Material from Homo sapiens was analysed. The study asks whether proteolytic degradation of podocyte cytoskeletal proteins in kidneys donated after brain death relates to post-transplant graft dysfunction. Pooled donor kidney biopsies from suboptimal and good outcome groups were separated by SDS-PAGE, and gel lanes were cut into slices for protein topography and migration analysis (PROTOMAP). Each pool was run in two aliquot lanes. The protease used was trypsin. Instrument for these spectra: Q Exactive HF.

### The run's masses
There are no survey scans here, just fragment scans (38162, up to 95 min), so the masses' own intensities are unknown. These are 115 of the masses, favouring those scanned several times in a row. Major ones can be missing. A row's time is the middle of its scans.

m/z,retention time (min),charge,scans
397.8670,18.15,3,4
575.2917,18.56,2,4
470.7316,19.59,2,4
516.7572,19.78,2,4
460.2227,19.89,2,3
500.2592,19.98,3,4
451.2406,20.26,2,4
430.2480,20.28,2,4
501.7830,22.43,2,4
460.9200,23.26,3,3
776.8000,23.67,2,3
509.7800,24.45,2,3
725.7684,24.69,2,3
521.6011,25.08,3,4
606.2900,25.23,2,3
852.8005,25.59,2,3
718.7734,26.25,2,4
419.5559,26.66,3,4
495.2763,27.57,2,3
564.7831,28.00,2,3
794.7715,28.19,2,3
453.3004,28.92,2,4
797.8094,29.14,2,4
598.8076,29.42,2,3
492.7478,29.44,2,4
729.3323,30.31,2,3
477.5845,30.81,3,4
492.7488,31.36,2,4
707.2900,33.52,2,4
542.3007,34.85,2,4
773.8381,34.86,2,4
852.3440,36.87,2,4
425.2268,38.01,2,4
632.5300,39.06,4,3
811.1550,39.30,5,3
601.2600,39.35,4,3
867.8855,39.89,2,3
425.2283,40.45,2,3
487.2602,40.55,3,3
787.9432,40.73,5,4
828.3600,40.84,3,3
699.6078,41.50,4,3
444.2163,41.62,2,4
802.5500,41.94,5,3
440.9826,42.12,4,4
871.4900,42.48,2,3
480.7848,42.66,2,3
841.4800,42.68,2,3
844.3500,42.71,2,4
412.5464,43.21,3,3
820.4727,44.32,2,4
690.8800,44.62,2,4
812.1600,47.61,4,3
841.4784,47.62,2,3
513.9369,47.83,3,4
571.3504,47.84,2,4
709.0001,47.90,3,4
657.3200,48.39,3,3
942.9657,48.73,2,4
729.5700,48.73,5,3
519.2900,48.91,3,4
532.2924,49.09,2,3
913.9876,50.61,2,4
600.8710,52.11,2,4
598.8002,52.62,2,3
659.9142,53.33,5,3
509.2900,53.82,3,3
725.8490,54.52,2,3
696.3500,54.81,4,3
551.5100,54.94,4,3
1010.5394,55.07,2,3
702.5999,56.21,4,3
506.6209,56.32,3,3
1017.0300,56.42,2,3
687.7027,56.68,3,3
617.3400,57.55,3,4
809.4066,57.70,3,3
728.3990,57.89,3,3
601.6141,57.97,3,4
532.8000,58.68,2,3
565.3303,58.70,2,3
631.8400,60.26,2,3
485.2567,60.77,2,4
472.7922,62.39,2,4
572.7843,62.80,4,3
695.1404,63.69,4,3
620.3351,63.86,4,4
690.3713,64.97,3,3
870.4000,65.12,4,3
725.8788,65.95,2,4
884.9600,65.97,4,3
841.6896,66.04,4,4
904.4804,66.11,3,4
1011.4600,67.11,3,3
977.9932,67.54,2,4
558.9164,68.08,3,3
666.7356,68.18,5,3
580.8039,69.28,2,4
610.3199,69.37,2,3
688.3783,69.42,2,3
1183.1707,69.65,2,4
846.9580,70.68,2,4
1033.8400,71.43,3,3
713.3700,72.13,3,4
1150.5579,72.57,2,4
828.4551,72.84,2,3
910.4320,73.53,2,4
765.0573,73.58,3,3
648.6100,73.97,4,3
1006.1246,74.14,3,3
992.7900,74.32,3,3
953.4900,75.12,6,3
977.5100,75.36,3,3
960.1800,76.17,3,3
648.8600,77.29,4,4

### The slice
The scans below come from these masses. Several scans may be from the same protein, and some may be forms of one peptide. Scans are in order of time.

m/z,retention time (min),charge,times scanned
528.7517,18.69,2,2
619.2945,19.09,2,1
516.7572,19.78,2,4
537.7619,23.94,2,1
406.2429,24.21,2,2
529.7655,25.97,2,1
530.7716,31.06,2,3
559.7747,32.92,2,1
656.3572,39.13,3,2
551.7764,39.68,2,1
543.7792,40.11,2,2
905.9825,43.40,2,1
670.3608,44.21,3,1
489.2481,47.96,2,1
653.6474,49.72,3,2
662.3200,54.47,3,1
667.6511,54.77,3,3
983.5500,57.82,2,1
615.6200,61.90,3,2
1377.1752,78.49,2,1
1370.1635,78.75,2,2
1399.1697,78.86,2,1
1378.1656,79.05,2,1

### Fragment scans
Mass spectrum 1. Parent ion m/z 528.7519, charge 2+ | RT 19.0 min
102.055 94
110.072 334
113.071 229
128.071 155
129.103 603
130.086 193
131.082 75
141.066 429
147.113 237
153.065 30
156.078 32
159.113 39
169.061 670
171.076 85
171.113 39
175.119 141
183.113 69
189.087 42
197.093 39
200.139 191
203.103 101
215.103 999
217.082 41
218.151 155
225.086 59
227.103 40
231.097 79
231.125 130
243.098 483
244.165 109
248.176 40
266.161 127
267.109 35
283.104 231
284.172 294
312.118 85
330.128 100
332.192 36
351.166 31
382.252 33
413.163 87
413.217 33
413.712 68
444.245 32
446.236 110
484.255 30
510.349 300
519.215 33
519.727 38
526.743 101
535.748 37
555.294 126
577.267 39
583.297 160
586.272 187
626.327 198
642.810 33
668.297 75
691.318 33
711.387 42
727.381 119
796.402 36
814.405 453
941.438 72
Rank 1: [Delta:H(2)C(2)]-SESTAAAEHK - 80%
Peak identities:
imm E 102.055
imm H 110.072
y1-H2O+ 129.103
y1-NH3+ 130.086
y1+ 147.113
int. ST-H2O 171.076
int. ST 189.087
a2+ 215.103
int. ES 217.082
b2-H2O+ 225.086
b2+ 243.098
y2-H2O+ 266.161
int. EH 267.109
y2+ 284.172
b3-H2O+ 312.118
b3+ 330.128
b4-H2O+ 413.163
y3+ 413.217
y4+ 484.255
y5+ 555.294
y6+ 626.327
y7+ 727.381
y8-H2O+ 796.402
y8+ 814.405

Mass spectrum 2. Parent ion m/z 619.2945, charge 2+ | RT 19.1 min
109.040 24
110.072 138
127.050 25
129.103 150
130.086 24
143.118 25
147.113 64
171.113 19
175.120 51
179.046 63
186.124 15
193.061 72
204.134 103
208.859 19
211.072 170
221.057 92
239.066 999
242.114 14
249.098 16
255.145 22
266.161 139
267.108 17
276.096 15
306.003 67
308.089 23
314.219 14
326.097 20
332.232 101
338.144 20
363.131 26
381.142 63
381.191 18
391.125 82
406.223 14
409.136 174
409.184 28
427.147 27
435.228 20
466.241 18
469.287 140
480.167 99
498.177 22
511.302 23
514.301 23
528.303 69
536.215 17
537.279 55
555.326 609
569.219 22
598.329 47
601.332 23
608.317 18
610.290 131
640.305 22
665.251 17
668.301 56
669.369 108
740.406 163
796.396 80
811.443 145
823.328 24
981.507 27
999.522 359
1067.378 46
Rank 1: SESTAAAEHKGK and a sodium ion in place of a proton (+21.982 Da), position not fixed by the fragments - 90%
Peak identities:
imm H 110.072
y1-H2O+ 129.103
y1-NH3+ 130.086
y1+ 147.113
y2-H2O+ 186.124
y2+ 204.134
a2+ 211.072
b2-H2O+ 221.057
b2+ 239.066
int. EH-H2O 249.098
int. HK 266.161
int. EH 267.108
b3-H2O+ 308.089
y3-H2O+ 314.219
b3+ 326.097
y3+ 332.232
int. AEH 338.144
y8++ 406.223
b4-H2O+ 409.136
int. AAEH 409.184
b4+ 427.147
int. AEHK 466.241
y4+ 469.287
b5-H2O+ 480.167
b5+ 498.177
b6+ 569.219
y5+ 598.329
prec-H2O++ 610.290
y6+ 669.369
y7+ 740.406
y8+ 811.443
y10-H2O+ 981.507
y10+ 999.522

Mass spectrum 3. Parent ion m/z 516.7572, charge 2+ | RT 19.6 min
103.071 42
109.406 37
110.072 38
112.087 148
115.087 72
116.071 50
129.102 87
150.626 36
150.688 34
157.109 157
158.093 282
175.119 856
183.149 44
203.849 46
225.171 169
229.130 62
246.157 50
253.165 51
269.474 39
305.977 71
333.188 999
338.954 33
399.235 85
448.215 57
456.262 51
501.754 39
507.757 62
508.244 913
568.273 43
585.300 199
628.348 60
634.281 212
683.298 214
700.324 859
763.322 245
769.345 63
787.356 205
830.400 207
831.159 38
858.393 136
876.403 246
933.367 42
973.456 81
Rank 1: RLEGEDSAR - 99%
Peak identities:
imm R-NH3 112.087
y1-H2O+ 157.109
y1-NH3+ 158.093
y1+ 175.119
y2-NH3+ 229.130
y2+ 246.157
b2-NH3+ 253.165
y3+ 333.188
b3+ 399.235
y4+ 448.215
b4+ 456.262
prec-H2O++ 507.757
prec-NH3++ 508.244
b5-NH3+ 568.273
b5+ 585.300
y6+ 634.281
b6-NH3+ 683.298
b6+ 700.324
y7+ 763.322
b7-H2O+ 769.345
b7+ 787.356
a8+ 830.400
b8+ 858.393
y8+ 876.403

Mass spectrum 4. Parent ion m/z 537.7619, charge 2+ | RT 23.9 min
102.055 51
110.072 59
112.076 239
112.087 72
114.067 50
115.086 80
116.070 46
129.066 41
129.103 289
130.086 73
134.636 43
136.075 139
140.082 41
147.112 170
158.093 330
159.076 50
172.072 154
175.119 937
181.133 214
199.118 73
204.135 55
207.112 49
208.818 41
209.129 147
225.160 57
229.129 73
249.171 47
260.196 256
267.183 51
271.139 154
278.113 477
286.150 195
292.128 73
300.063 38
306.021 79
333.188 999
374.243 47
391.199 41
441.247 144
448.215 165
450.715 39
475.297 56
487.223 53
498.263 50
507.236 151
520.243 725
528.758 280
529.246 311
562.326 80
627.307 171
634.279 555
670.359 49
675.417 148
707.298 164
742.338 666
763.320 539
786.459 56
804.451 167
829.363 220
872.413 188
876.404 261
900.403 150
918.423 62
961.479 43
Against scan 3, the neutral mass is about 42.01 Da heavier. Shared peaks include that scan's y1+, y3+, y4+, y6+, y7+ and y8+. Moved by the same mass: that scan's b3+ to 441.247, b4+ to 498.263, b5+ to 627.307, b6+ to 742.338, b7+ to 829.363.
Rank 1: [Acetyl]-RLEGEDSAR - 85%
Peak identities:
imm E 102.055
imm R-NH3 112.087
y1-NH3+ 158.093
int. SA 159.076
y1+ 175.119
b1+ 199.118
y2-NH3+ 229.129
y3+ 333.188
b3+ 441.247
y4+ 448.215
b4+ 498.263
prec-H2O++ 528.758
prec-NH3++ 529.246
b5+ 627.307
y6+ 634.279
b6+ 742.338
y7+ 763.320
b7+ 829.363
a8+ 872.413
y8+ 876.404
b8+ 900.403

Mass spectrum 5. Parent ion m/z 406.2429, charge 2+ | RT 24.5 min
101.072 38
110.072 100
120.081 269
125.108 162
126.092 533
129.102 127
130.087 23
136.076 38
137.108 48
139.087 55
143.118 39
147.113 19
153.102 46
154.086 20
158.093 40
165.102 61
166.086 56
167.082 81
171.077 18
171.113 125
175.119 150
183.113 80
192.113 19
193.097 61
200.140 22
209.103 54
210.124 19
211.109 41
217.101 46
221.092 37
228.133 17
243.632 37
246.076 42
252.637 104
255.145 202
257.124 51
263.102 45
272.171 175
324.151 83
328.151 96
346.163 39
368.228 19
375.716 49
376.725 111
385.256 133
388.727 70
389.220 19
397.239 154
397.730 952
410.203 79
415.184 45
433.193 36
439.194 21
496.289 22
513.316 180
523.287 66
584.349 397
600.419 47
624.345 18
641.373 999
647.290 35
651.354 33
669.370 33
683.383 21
Rank 1: [Acetyl]-KGAQLPR - 90%
Peak identities:
imm Q 101.072
a1+ 143.118
y1-NH3+ 158.093
b1+ 171.113
y1+ 175.119
a2+ 200.140
b2-H2O+ 210.124
b2-NH3+ 211.109
b2+ 228.133
y2-NH3+ 255.145
int. GAQ 257.124
y2+ 272.171
y3-NH3+ 368.228
y3+ 385.256
prec-H2O++ 397.239
prec-NH3++ 397.730
b4-NH3+ 410.203
y4-NH3+ 496.289
y4+ 513.316
b5-NH3+ 523.287
y5+ 584.349
y6-NH3+ 624.345
y6+ 641.373

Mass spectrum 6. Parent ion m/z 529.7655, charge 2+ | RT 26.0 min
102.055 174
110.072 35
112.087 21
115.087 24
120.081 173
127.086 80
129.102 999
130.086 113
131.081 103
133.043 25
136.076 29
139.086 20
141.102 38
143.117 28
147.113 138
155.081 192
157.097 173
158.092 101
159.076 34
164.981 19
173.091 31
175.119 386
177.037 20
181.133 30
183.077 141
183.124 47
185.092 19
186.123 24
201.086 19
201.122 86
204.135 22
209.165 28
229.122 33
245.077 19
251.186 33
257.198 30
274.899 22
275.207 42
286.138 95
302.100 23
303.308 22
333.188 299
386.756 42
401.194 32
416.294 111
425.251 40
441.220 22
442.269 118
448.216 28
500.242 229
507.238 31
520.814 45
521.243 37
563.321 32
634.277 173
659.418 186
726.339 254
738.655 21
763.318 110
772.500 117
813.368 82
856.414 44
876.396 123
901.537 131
Against scan 3, the neutral mass is about 26.02 Da heavier. Recurring here: that scan's y1+, y3+, y4+, y6+, y7+ and y8+. Shifted by that mass: scan 3's b3+ to 425.251, b6+ to 726.339, b7+ to 813.368.
Rank 1: [Delta:H(2)C(2)]-RLEGEDSAR - 85%
Peak identities:
imm E 102.055
imm R-NH3 112.087
y1-NH3+ 158.092
y1+ 175.119
b1+ 183.124
int. GED 302.100
y3+ 333.188
b3+ 425.251
y4+ 448.216
prec-NH3++ 521.243
y6+ 634.277
b6+ 726.339
y7+ 763.318
b7+ 813.368
y8+ 876.396

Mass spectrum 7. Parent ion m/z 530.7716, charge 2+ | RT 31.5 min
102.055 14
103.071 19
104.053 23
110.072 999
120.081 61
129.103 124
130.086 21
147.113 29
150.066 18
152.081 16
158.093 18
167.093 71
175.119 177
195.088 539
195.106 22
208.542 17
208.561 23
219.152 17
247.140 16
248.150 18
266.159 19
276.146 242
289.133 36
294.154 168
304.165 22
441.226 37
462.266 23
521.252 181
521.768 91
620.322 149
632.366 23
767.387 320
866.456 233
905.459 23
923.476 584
Rank 1: HGVFVGSAMR - 99%
Peak identities:
imm M 104.053
imm H 110.072
imm F 120.081
y1-NH3+ 158.093
a2+ 167.093
y1+ 175.119
b2+ 195.088
a3+ 266.159
b3-H2O+ 276.146
y2-NH3+ 289.133
b3+ 294.154
int. GVF 304.165
b4+ 441.226
y5+ 521.252
prec-H2O++ 521.768
y6+ 620.322
y7+ 767.387
y8+ 866.456
y9-H2O+ 905.459
y9+ 923.476

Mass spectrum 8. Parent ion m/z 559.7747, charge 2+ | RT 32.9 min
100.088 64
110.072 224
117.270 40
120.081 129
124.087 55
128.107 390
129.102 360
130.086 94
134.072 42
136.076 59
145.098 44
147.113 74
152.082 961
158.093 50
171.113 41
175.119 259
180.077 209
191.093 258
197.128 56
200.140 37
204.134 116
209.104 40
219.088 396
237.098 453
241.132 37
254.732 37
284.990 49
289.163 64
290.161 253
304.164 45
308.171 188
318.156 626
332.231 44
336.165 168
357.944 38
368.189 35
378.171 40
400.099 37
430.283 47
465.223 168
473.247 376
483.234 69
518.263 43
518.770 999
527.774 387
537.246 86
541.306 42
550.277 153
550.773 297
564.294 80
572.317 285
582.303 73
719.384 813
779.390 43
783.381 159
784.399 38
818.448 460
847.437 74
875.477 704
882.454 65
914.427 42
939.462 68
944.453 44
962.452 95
Rank 1: [Acetyl]-HGVFVGSAM[Oxidation]R - 70%
Peak identities:
imm H 110.072
imm F 120.081
a1+ 152.082
y1-NH3+ 158.093
y1+ 175.119
b1+ 180.077
a2+ 209.104
b2-H2O+ 219.088
b2+ 237.098
int. GVF 304.164
a3+ 308.171
b3-H2O+ 318.156
b3+ 336.165
b4-H2O+ 465.223
y5-CH4SO+ 473.247
b4+ 483.234
prec-CH4SO++ 527.774
y5+ 537.246
prec-H2O++ 550.773
b5-H2O+ 564.294
y6-CH4SO+ 572.317
b5+ 582.303
y7-CH4SO+ 719.384
b8-H2O+ 779.390
y7+ 783.381
y8-CH4SO+ 818.448
y9-CH4SO+ 875.477
y8+ 882.454
y9+ 939.462

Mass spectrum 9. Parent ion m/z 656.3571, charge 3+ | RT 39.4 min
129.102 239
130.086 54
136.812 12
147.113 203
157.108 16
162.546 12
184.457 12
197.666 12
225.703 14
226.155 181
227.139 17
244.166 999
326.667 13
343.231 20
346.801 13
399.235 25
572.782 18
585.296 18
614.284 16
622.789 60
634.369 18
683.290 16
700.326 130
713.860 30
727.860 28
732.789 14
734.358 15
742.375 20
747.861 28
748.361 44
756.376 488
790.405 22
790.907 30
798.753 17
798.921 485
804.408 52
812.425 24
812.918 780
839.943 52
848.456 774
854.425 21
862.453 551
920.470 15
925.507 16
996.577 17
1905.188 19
Against scan 3, this peptide measures about 934.55 Da heavier. The peaks in common include that scan's b3+, b5+ and b6+.
Rank 1: RLEGEDSARETPIGLVPK - 99%
Peak identities:
y1-H2O+ 129.102
y1-NH3+ 130.086
y1+ 147.113
y2-H2O+ 226.155
y2-NH3+ 227.139
y2+ 244.166
y3+ 343.231
b3+ 399.235
b5+ 585.296
b11-NH3++ 614.284
y12++ 634.369
b6+ 700.326
b13++ 727.860
b14-NH3++ 747.861
b14-NH3++ 13C 748.361
b14++ 756.376
b15-NH3++ 804.408
b15++ 812.918
b16++ 862.453

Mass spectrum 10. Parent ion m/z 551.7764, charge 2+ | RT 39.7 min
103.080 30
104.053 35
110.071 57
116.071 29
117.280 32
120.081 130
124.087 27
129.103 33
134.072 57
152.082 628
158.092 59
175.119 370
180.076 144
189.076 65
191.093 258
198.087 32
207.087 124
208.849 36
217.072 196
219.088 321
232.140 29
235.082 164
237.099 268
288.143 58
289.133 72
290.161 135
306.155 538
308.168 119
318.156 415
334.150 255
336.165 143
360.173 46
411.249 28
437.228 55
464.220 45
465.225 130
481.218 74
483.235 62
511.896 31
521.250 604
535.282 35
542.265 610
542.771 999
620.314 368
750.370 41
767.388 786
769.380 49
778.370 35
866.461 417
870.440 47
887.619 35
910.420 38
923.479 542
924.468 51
Relative to scan 7, the neutral mass is about 42.01 Da heavier. Recurring here: that scan's y1+, y5+, y6+, y7+, y8+ and y9+. Moved by the same mass: that scan's b2+ to 237.099, b3+ to 336.165, b4+ to 483.235.
Rank 1: [Acetyl]-HGVFVGSAMR - 90%
Peak identities:
imm M 104.053
imm H 110.071
imm F 120.081
a1+ 152.082
y1-NH3+ 158.092
y1+ 175.119
b1+ 180.076
b2-H2O+ 219.088
b2+ 237.099
y2-NH3+ 289.133
y2+ 306.155
a3+ 308.168
b3-H2O+ 318.156
b3+ 336.165
y3-NH3+ 360.173
y4+ 464.220
b4-H2O+ 465.225
b4+ 483.235
y5+ 521.250
prec-H2O++ 542.771
y6+ 620.314
y7-NH3+ 750.370
y7+ 767.388
y8+ 866.461
b9-H2O+ 910.420
y9+ 923.479

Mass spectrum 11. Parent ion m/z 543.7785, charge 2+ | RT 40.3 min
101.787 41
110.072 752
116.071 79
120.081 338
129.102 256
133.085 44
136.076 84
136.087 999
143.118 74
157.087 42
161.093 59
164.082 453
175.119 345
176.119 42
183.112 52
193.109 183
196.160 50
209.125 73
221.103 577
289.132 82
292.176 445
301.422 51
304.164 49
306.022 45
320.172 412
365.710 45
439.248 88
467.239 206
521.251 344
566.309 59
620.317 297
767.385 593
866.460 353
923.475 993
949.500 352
Against scan 7, this peptide measures about 26.01 Da heavier. Recurring here: scan 7's y1+, y5+, y6+, y7+, y8+ and y9+. Shifted by that mass: scan 7's b2+ to 221.103, b3+ to 320.172, b4+ to 467.239.
Rank 1: [Delta:H(2)C(2)]-HGVFVGSAMR - 90%
Peak identities:
imm H 110.072
imm F 120.081
a1+ 136.087
b1+ 164.082
y1+ 175.119
a2+ 193.109
b2+ 221.103
y2-NH3+ 289.132
a3+ 292.176
int. GVF 304.164
b3+ 320.172
a4+ 439.248
b4+ 467.239
y5+ 521.251
b5+ 566.309
y6+ 620.317
y7+ 767.385
y8+ 866.460
y9+ 923.475

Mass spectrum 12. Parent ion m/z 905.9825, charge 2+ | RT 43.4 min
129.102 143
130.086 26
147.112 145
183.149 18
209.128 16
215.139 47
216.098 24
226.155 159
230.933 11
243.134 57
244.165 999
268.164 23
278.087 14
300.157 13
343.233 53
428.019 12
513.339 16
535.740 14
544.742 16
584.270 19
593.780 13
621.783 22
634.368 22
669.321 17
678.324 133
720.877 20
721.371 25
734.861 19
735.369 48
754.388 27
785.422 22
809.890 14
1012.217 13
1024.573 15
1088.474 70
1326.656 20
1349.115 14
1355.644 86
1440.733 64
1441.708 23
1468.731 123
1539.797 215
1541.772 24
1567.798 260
Compared with scan 9, this peptide measures about 156.10 Da lighter. The peaks in common include that scan's y1+, y2+, y3+ and y12++. Shifted by that mass, divided by the ion's charge: scan 9's b3+ to 243.134 (b2+ here), b14++ to 678.324 (b13++ here), b15++ to 734.861 (b14++ here).
Rank 1: LEGEDSARETPIGLVPK - 99%
Peak identities:
y1-H2O+ 129.102
y1-NH3+ 130.086
y1+ 147.112
a2+ 215.139
y2-H2O+ 226.155
b2+ 243.134
y2+ 244.165
int. PIG 268.164
b3+ 300.157
y3+ 343.233
y5+ 513.339
b10-H2O++ 535.740
b10++ 544.742
b11-H2O++ 584.270
y12++ 634.368
b13-H2O++ 669.321
b13++ 678.324
b14++ 734.861
b10+ 1088.474
b13+ 1355.644
a14+ 1440.733
b14+ 1468.731
a15+ 1539.797
b15+ 1567.798

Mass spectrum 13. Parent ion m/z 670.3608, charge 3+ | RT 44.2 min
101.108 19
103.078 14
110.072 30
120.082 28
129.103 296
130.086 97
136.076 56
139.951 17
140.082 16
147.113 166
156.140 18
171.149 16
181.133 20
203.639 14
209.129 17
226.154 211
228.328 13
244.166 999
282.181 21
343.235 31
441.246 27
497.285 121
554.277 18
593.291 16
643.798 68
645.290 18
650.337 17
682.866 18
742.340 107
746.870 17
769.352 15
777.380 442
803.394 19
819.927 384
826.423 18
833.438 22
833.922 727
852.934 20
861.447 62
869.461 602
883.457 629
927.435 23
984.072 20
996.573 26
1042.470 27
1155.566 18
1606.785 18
Rank 1: unknown

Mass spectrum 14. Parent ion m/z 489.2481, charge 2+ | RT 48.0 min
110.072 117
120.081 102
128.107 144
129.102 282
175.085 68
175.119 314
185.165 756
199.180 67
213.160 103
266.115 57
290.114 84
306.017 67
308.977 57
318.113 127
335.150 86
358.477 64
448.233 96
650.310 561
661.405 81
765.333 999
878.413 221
Rank 1: VLDW[Oxidation]IC[Carbamidomethyl]R - 90%
Peak identities:
y1+ 175.119
a2+ 185.165
b2+ 213.160
y2+ 335.150
y3+ 448.233
y4+ 650.310
y5+ 765.333
y6+ 878.413

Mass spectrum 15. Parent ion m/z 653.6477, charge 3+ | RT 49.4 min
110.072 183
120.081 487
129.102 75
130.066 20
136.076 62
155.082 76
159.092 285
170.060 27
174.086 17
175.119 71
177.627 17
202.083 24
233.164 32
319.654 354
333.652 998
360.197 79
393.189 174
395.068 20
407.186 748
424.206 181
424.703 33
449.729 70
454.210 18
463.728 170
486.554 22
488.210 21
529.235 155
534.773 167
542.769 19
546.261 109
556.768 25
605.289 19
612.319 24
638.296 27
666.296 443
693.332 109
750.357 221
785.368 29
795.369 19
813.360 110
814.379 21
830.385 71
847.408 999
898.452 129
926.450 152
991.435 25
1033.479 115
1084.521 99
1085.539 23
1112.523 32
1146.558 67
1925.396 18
Rank 1: RDEAGHFLWPGFGENAR - 99%
Peak identities:
imm H 110.072
imm F 120.081
int. PG 155.082
imm W 159.092
y1+ 175.119
b6++ 333.652
y3+ 360.197
b7++ 407.186
y8++ 424.206
b4-H2O+ 454.210
b8++ 463.728
b5+ 529.235
y5+ 546.261
b9++ 556.768
b10++ 605.289
b6+ 666.296
y6+ 693.332
y7+ 750.357
a7+ 785.368
b7+ 813.360
y8-NH3+ 830.385
y8+ 847.408
a8+ 898.452
b8+ 926.450
y9+ 1033.479
b9+ 1112.523
y10+ 1146.558

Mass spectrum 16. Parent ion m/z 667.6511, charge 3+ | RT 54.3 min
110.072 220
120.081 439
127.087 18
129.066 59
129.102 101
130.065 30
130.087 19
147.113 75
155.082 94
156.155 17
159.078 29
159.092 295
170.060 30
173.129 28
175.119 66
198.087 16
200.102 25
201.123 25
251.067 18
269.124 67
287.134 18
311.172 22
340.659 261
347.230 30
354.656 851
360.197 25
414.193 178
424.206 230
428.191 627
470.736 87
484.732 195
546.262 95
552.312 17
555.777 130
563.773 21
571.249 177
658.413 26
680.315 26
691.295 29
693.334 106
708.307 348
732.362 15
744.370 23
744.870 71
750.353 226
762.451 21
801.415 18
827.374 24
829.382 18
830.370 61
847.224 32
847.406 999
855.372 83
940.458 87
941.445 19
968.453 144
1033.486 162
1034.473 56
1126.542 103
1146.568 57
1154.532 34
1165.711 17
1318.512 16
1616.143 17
Compared with scan 15, the neutral mass is about 42.01 Da heavier. Shared peaks include that scan's y3+, y5+, y6+, y7+, y8+, y8++, y9+ and y10+. Moved by the same mass, divided by the ion's charge: scan 15's b5+ to 571.249, b6+ to 708.307, b6++ to 354.656, b7+ to 855.372, b7++ to 428.191.
Rank 1: [Acetyl]-RDEAGHFLWPGFGENAR - 65%
Peak identities:
imm H 110.072
imm F 120.081
int. PG-CO 127.087
int. AG 129.066
int. PG 155.082
imm W 159.092
y1+ 175.119
b6++ 354.656
y3+ 360.197
y8++ 424.206
b7++ 428.191
b8++ 484.732
y5+ 546.262
b5+ 571.249
a6+ 680.315
y6+ 693.334
b6+ 708.307
y7+ 750.353
a7+ 827.374
y8+ 847.406
b7+ 855.372
a8+ 940.458
b8+ 968.453
y9+ 1033.486
a9+ 1126.542
y10+ 1146.568
b9+ 1154.532

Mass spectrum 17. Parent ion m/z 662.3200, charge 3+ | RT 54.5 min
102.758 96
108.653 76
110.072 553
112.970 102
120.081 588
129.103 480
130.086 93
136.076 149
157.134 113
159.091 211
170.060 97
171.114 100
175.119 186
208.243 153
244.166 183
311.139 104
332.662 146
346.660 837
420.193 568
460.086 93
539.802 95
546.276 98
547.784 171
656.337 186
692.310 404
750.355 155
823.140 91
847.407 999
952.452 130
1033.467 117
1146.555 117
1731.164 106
Rank 1: [Delta:H(2)C(2)]-RDEAGHFLWPGFGENAR - 30%
Peak identities:
imm H 110.072
imm F 120.081
imm W 159.091
y1+ 175.119
b6++ 346.660
b7++ 420.193
b6+ 692.310
y7+ 750.355
y8+ 847.407
b8+ 952.452
y9+ 1033.467
y10+ 1146.555

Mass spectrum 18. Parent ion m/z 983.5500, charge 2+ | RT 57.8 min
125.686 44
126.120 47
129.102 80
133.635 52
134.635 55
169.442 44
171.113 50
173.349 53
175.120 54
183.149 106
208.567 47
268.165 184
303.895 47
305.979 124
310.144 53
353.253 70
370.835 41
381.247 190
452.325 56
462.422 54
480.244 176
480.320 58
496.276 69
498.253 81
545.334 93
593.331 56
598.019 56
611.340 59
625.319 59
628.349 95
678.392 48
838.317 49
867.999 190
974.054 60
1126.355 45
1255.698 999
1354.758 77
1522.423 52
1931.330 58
Rank 1: ETPIGLVPKEGALDLSGLR via the M+1 peak - 90%
Peak identities:
int. IG 171.113
y1+ 175.120
int. PIG 268.165
b3-H2O+ 310.144
int. PIGL 381.247
b5-H2O+ 480.244
b5+ 498.253
y5+ 545.334
b6-H2O+ 593.331
b6+ 611.340
y12++ 628.349
y17++ 867.999
prec-H2O++ 974.054
y12+ 1255.698
y13+ 1354.758

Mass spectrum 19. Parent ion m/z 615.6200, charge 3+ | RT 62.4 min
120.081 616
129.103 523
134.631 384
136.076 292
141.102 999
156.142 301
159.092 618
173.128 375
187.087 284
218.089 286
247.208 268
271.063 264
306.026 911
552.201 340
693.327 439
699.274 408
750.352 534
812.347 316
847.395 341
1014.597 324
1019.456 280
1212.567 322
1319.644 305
Rank 1: [Acetyl]-DEAGHFLWPGFGENAR - 40%
Peak identities:
imm F 120.081
imm W 159.092
b5+ 552.201
y6+ 693.327
b6+ 699.274
y7+ 750.352
b7+ 812.347
y8+ 847.395

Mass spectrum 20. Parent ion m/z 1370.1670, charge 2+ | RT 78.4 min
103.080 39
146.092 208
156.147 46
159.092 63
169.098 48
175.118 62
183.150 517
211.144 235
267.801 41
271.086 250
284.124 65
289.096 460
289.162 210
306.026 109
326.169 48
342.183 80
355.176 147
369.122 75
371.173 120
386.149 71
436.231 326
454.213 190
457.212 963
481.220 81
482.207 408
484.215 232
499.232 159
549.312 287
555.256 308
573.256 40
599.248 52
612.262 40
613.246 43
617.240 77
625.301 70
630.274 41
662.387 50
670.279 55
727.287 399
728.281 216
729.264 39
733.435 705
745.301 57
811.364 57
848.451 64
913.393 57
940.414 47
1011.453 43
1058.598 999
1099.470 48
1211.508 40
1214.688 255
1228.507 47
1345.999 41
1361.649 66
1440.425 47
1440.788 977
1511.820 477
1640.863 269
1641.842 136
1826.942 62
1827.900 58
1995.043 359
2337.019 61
Rank 1: QC[Carbamidomethyl]PIMDPAWEAPEGVPIDAIIFGGR - 99%
Peak identities:
imm W 159.092
int. PA 169.098
y1+ 175.118
int. PI-CO 183.150
int. PI 211.144
b2-H2O+ 271.086
int. DPA 284.124
b2+ 289.096
y3+ 289.162
int. PID 326.169
int. PIM 342.183
int. PAW 355.176
b3-NH3+ 369.122
int. C[Carbamidomethyl]PI 371.173
b3+ 386.149
y4+ 436.231
int. PIMD 457.212
b4-H2O+ 481.220
b4-NH3+ 482.207
int. PAWE 484.215
b4+ 499.232
y5+ 549.312
int. PAWEA 555.256
b5-H2O+ 612.262
b5-NH3+ 613.246
int. PIMDPA 625.301
b5+ 630.274
b6-H2O+ 727.287
y7+ 733.435
b6+ 745.301
b8+ 913.393
y10+ 1058.598
b9+ 1099.470
y12+ 1214.688
b10+ 1228.507
prec-NH3++ 1361.649
y14+ 1440.788
y15+ 1511.820
y16+ 1640.863
y17+ 1826.942
y19+ 1995.043

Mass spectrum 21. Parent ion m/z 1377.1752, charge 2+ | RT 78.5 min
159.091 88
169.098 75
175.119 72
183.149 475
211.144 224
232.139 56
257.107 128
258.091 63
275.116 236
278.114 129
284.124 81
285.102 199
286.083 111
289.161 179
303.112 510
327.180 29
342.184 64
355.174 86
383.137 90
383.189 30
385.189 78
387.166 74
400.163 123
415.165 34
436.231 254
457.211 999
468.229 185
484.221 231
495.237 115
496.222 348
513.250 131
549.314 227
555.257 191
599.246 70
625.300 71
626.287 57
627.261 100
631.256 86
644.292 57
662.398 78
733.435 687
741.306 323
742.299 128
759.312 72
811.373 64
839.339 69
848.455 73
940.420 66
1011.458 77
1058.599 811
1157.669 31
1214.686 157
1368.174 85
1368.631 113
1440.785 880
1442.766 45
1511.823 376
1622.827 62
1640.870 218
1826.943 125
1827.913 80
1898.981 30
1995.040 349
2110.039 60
Against scan 20, this peptide measures about 14.02 Da heavier. Recurring here: that scan's y7+, y10+, y12+, y14+, y15+, y16+, y17+ and y19+. Shifted by that mass: scan 20's b2+ to 303.112, b3+ to 400.163, b4+ to 513.250, b5+ to 644.292, b6+ to 759.312.
Rank 1: QC[Propionamide]PIMDPAWEAPEGVPIDAIIFGGR - 75%
Peak identities:
imm W 159.091
int. PA 169.098
y1+ 175.119
int. PI-CO 183.149
int. PI 211.144
y2+ 232.139
a2+ 275.116
int. DPA 284.124
b2-H2O+ 285.102
b2-NH3+ 286.083
y3+ 289.161
b2+ 303.112
int. PIM 342.184
int. PAW 355.174
b3-NH3+ 383.137
int. C[Propionamide]PI 385.189
int. AWE 387.166
b3+ 400.163
int. MDPA 415.165
y4+ 436.231
int. PIMD 457.211
int. PAWE 484.221
b4-H2O+ 495.237
b4-NH3+ 496.222
b4+ 513.250
y5+ 549.314
int. PAWEA 555.257
int. PIMDPA 625.300
b5-NH3+ 627.261
b5+ 644.292
y6+ 662.398
y7+ 733.435
b6-H2O+ 741.306
b6+ 759.312
b7-NH3+ 839.339
y8+ 848.455
y10+ 1058.599
y11+ 1157.669
y12+ 1214.686
prec-H2O++ 1368.174
y14+ 1440.785
y15+ 1511.823
y16+ 1640.870
y17+ 1826.943
y19+ 1995.040
y20+ 2110.039

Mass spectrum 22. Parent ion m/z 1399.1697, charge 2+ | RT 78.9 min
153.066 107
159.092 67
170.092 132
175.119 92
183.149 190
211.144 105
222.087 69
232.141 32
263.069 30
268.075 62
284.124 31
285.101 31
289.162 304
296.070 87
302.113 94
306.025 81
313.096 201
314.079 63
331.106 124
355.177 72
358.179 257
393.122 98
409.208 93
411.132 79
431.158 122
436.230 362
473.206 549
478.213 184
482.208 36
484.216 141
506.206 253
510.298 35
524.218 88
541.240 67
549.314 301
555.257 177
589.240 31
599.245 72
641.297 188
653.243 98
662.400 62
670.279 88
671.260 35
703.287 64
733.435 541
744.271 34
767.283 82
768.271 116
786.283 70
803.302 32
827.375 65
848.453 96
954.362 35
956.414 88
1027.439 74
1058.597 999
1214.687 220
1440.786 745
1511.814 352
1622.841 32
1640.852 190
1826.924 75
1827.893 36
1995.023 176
Rank 1: [Acetyl]-QC[Carbamidomethyl]PIM[Oxidation]DPAWEAPEGVPIDAIIFGGR - 35%
Peak identities:
imm W 159.092
y1+ 175.119
int. PI-CO 183.149
int. PI 211.144
y2+ 232.141
int. M[Oxidation]D 263.069
int. DPA 284.124
y3+ 289.162
b2-H2O+ 313.096
b2-NH3+ 314.079
b2+ 331.106
int. PAW 355.177
int. PIM[Oxidation] 358.179
b3-NH3+ 411.132
int. M[Oxidation]DPA 431.158
y4+ 436.230
int. PIM[Oxidation]D 473.206
int. PAWE 484.216
b4-NH3+ 524.218
b4+ 541.240
y5+ 549.314
int. PAWEA 555.257
int. PIM[Oxidation]DPA 641.297
y6+ 662.400
b5-H2O+ 670.279
b5-NH3+ 671.260
y7+ 733.435
b6-NH3+ 786.283
b6+ 803.302
y8+ 848.453
b8-NH3+ 954.362
y10+ 1058.597
y12+ 1214.687
y14+ 1440.786
y15+ 1511.814
y16-H2O+ 1622.841
y16+ 1640.852
y17+ 1826.924
y19+ 1995.023

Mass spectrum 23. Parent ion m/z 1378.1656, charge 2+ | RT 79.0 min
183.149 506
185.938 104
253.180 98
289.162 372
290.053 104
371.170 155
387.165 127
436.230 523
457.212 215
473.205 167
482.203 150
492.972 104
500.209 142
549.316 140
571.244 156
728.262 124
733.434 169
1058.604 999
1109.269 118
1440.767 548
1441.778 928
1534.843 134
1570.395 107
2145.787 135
Relative to scan 20, the neutral mass is about 16.00 Da heavier. The peaks in common include that scan's y3+, y4+, y5+, y7+, y10+ and y14+.
Rank 1: QC[Carbamidomethyl]PIM[Oxidation]DPAWEAPEGVPIDAIIFGGR - 90%
Peak identities:
y3+ 289.162
int. AWE 387.165
y4+ 436.230
int. PIM[Oxidation]D 473.205
b4-NH3+ 482.203
y5+ 549.316
y7+ 733.434
y10+ 1058.604
y14+ 1440.767
y14+ 13C 1441.778

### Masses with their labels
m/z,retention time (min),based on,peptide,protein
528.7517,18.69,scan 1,[Delta:H(2)C(2)]-SESTAAAEHK (uncertain),"PCK2, if the peptide is right"
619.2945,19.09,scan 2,"SESTAAAEHKGK and a sodium ion in place of a proton (+21.982 Da), position not fixed by the fragments",PCK2
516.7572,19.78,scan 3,RLEGEDSAR,PCK2
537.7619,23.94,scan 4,[Acetyl]-RLEGEDSAR,PCK2
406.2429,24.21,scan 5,[Acetyl]-KGAQLPR,PCK2
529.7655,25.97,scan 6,[Delta:H(2)C(2)]-RLEGEDSAR,PCK2
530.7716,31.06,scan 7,HGVFVGSAMR,PCK2
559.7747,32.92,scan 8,[Acetyl]-HGVFVGSAM[Oxidation]R (uncertain),"PCK2, if the peptide is right"
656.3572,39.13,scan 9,RLEGEDSARETPIGLVPK,PCK2
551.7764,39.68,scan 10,[Acetyl]-HGVFVGSAMR,PCK2
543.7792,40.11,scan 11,[Delta:H(2)C(2)]-HGVFVGSAMR,PCK2
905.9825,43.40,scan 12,LEGEDSARETPIGLVPK,PCK2
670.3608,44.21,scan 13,unknown,-
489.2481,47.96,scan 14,VLDW[Oxidation]IC[Carbamidomethyl]R,PCK2
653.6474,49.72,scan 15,RDEAGHFLWPGFGENAR,PCK2
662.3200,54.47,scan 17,[Delta:H(2)C(2)]-RDEAGHFLWPGFGENAR (only a guess),"PCK2, if the peptide is right"
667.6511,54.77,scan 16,[Acetyl]-RDEAGHFLWPGFGENAR (uncertain),"PCK2, if the peptide is right"
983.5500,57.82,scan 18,ETPIGLVPKEGALDLSGLR via the M+1 peak,PCK2
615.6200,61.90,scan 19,[Acetyl]-DEAGHFLWPGFGENAR (only a guess),"PCK2, if the peptide is right"
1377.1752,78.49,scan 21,QC[Propionamide]PIMDPAWEAPEGVPIDAIIFGGR (uncertain),"PCK2, if the peptide is right"
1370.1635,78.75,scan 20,QC[Carbamidomethyl]PIMDPAWEAPEGVPIDAIIFGGR,PCK2
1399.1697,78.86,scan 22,[Acetyl]-QC[Carbamidomethyl]PIM[Oxidation]DPAWEAPEGVPIDAIIFGGR (only a guess),"PCK2, if the peptide is right"
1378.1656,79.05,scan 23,QC[Carbamidomethyl]PIM[Oxidation]DPAWEAPEGVPIDAIIFGGR,PCK2

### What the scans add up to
- Scans 2, 3, 4, 5, 6, 7, 9, 10, 11, 12, 14, 15, 18, 20 and 23: 10 peptides of Phosphoenolpyruvate carboxykinase [GTP], mitochondrial (PCK2, Q16822). These scans cover residues 430-454, 470-491, 522-528 and 537-588 of its 640 residues. Scans 1, 8, 16, 17, 19, 21 and 22 may belong here too.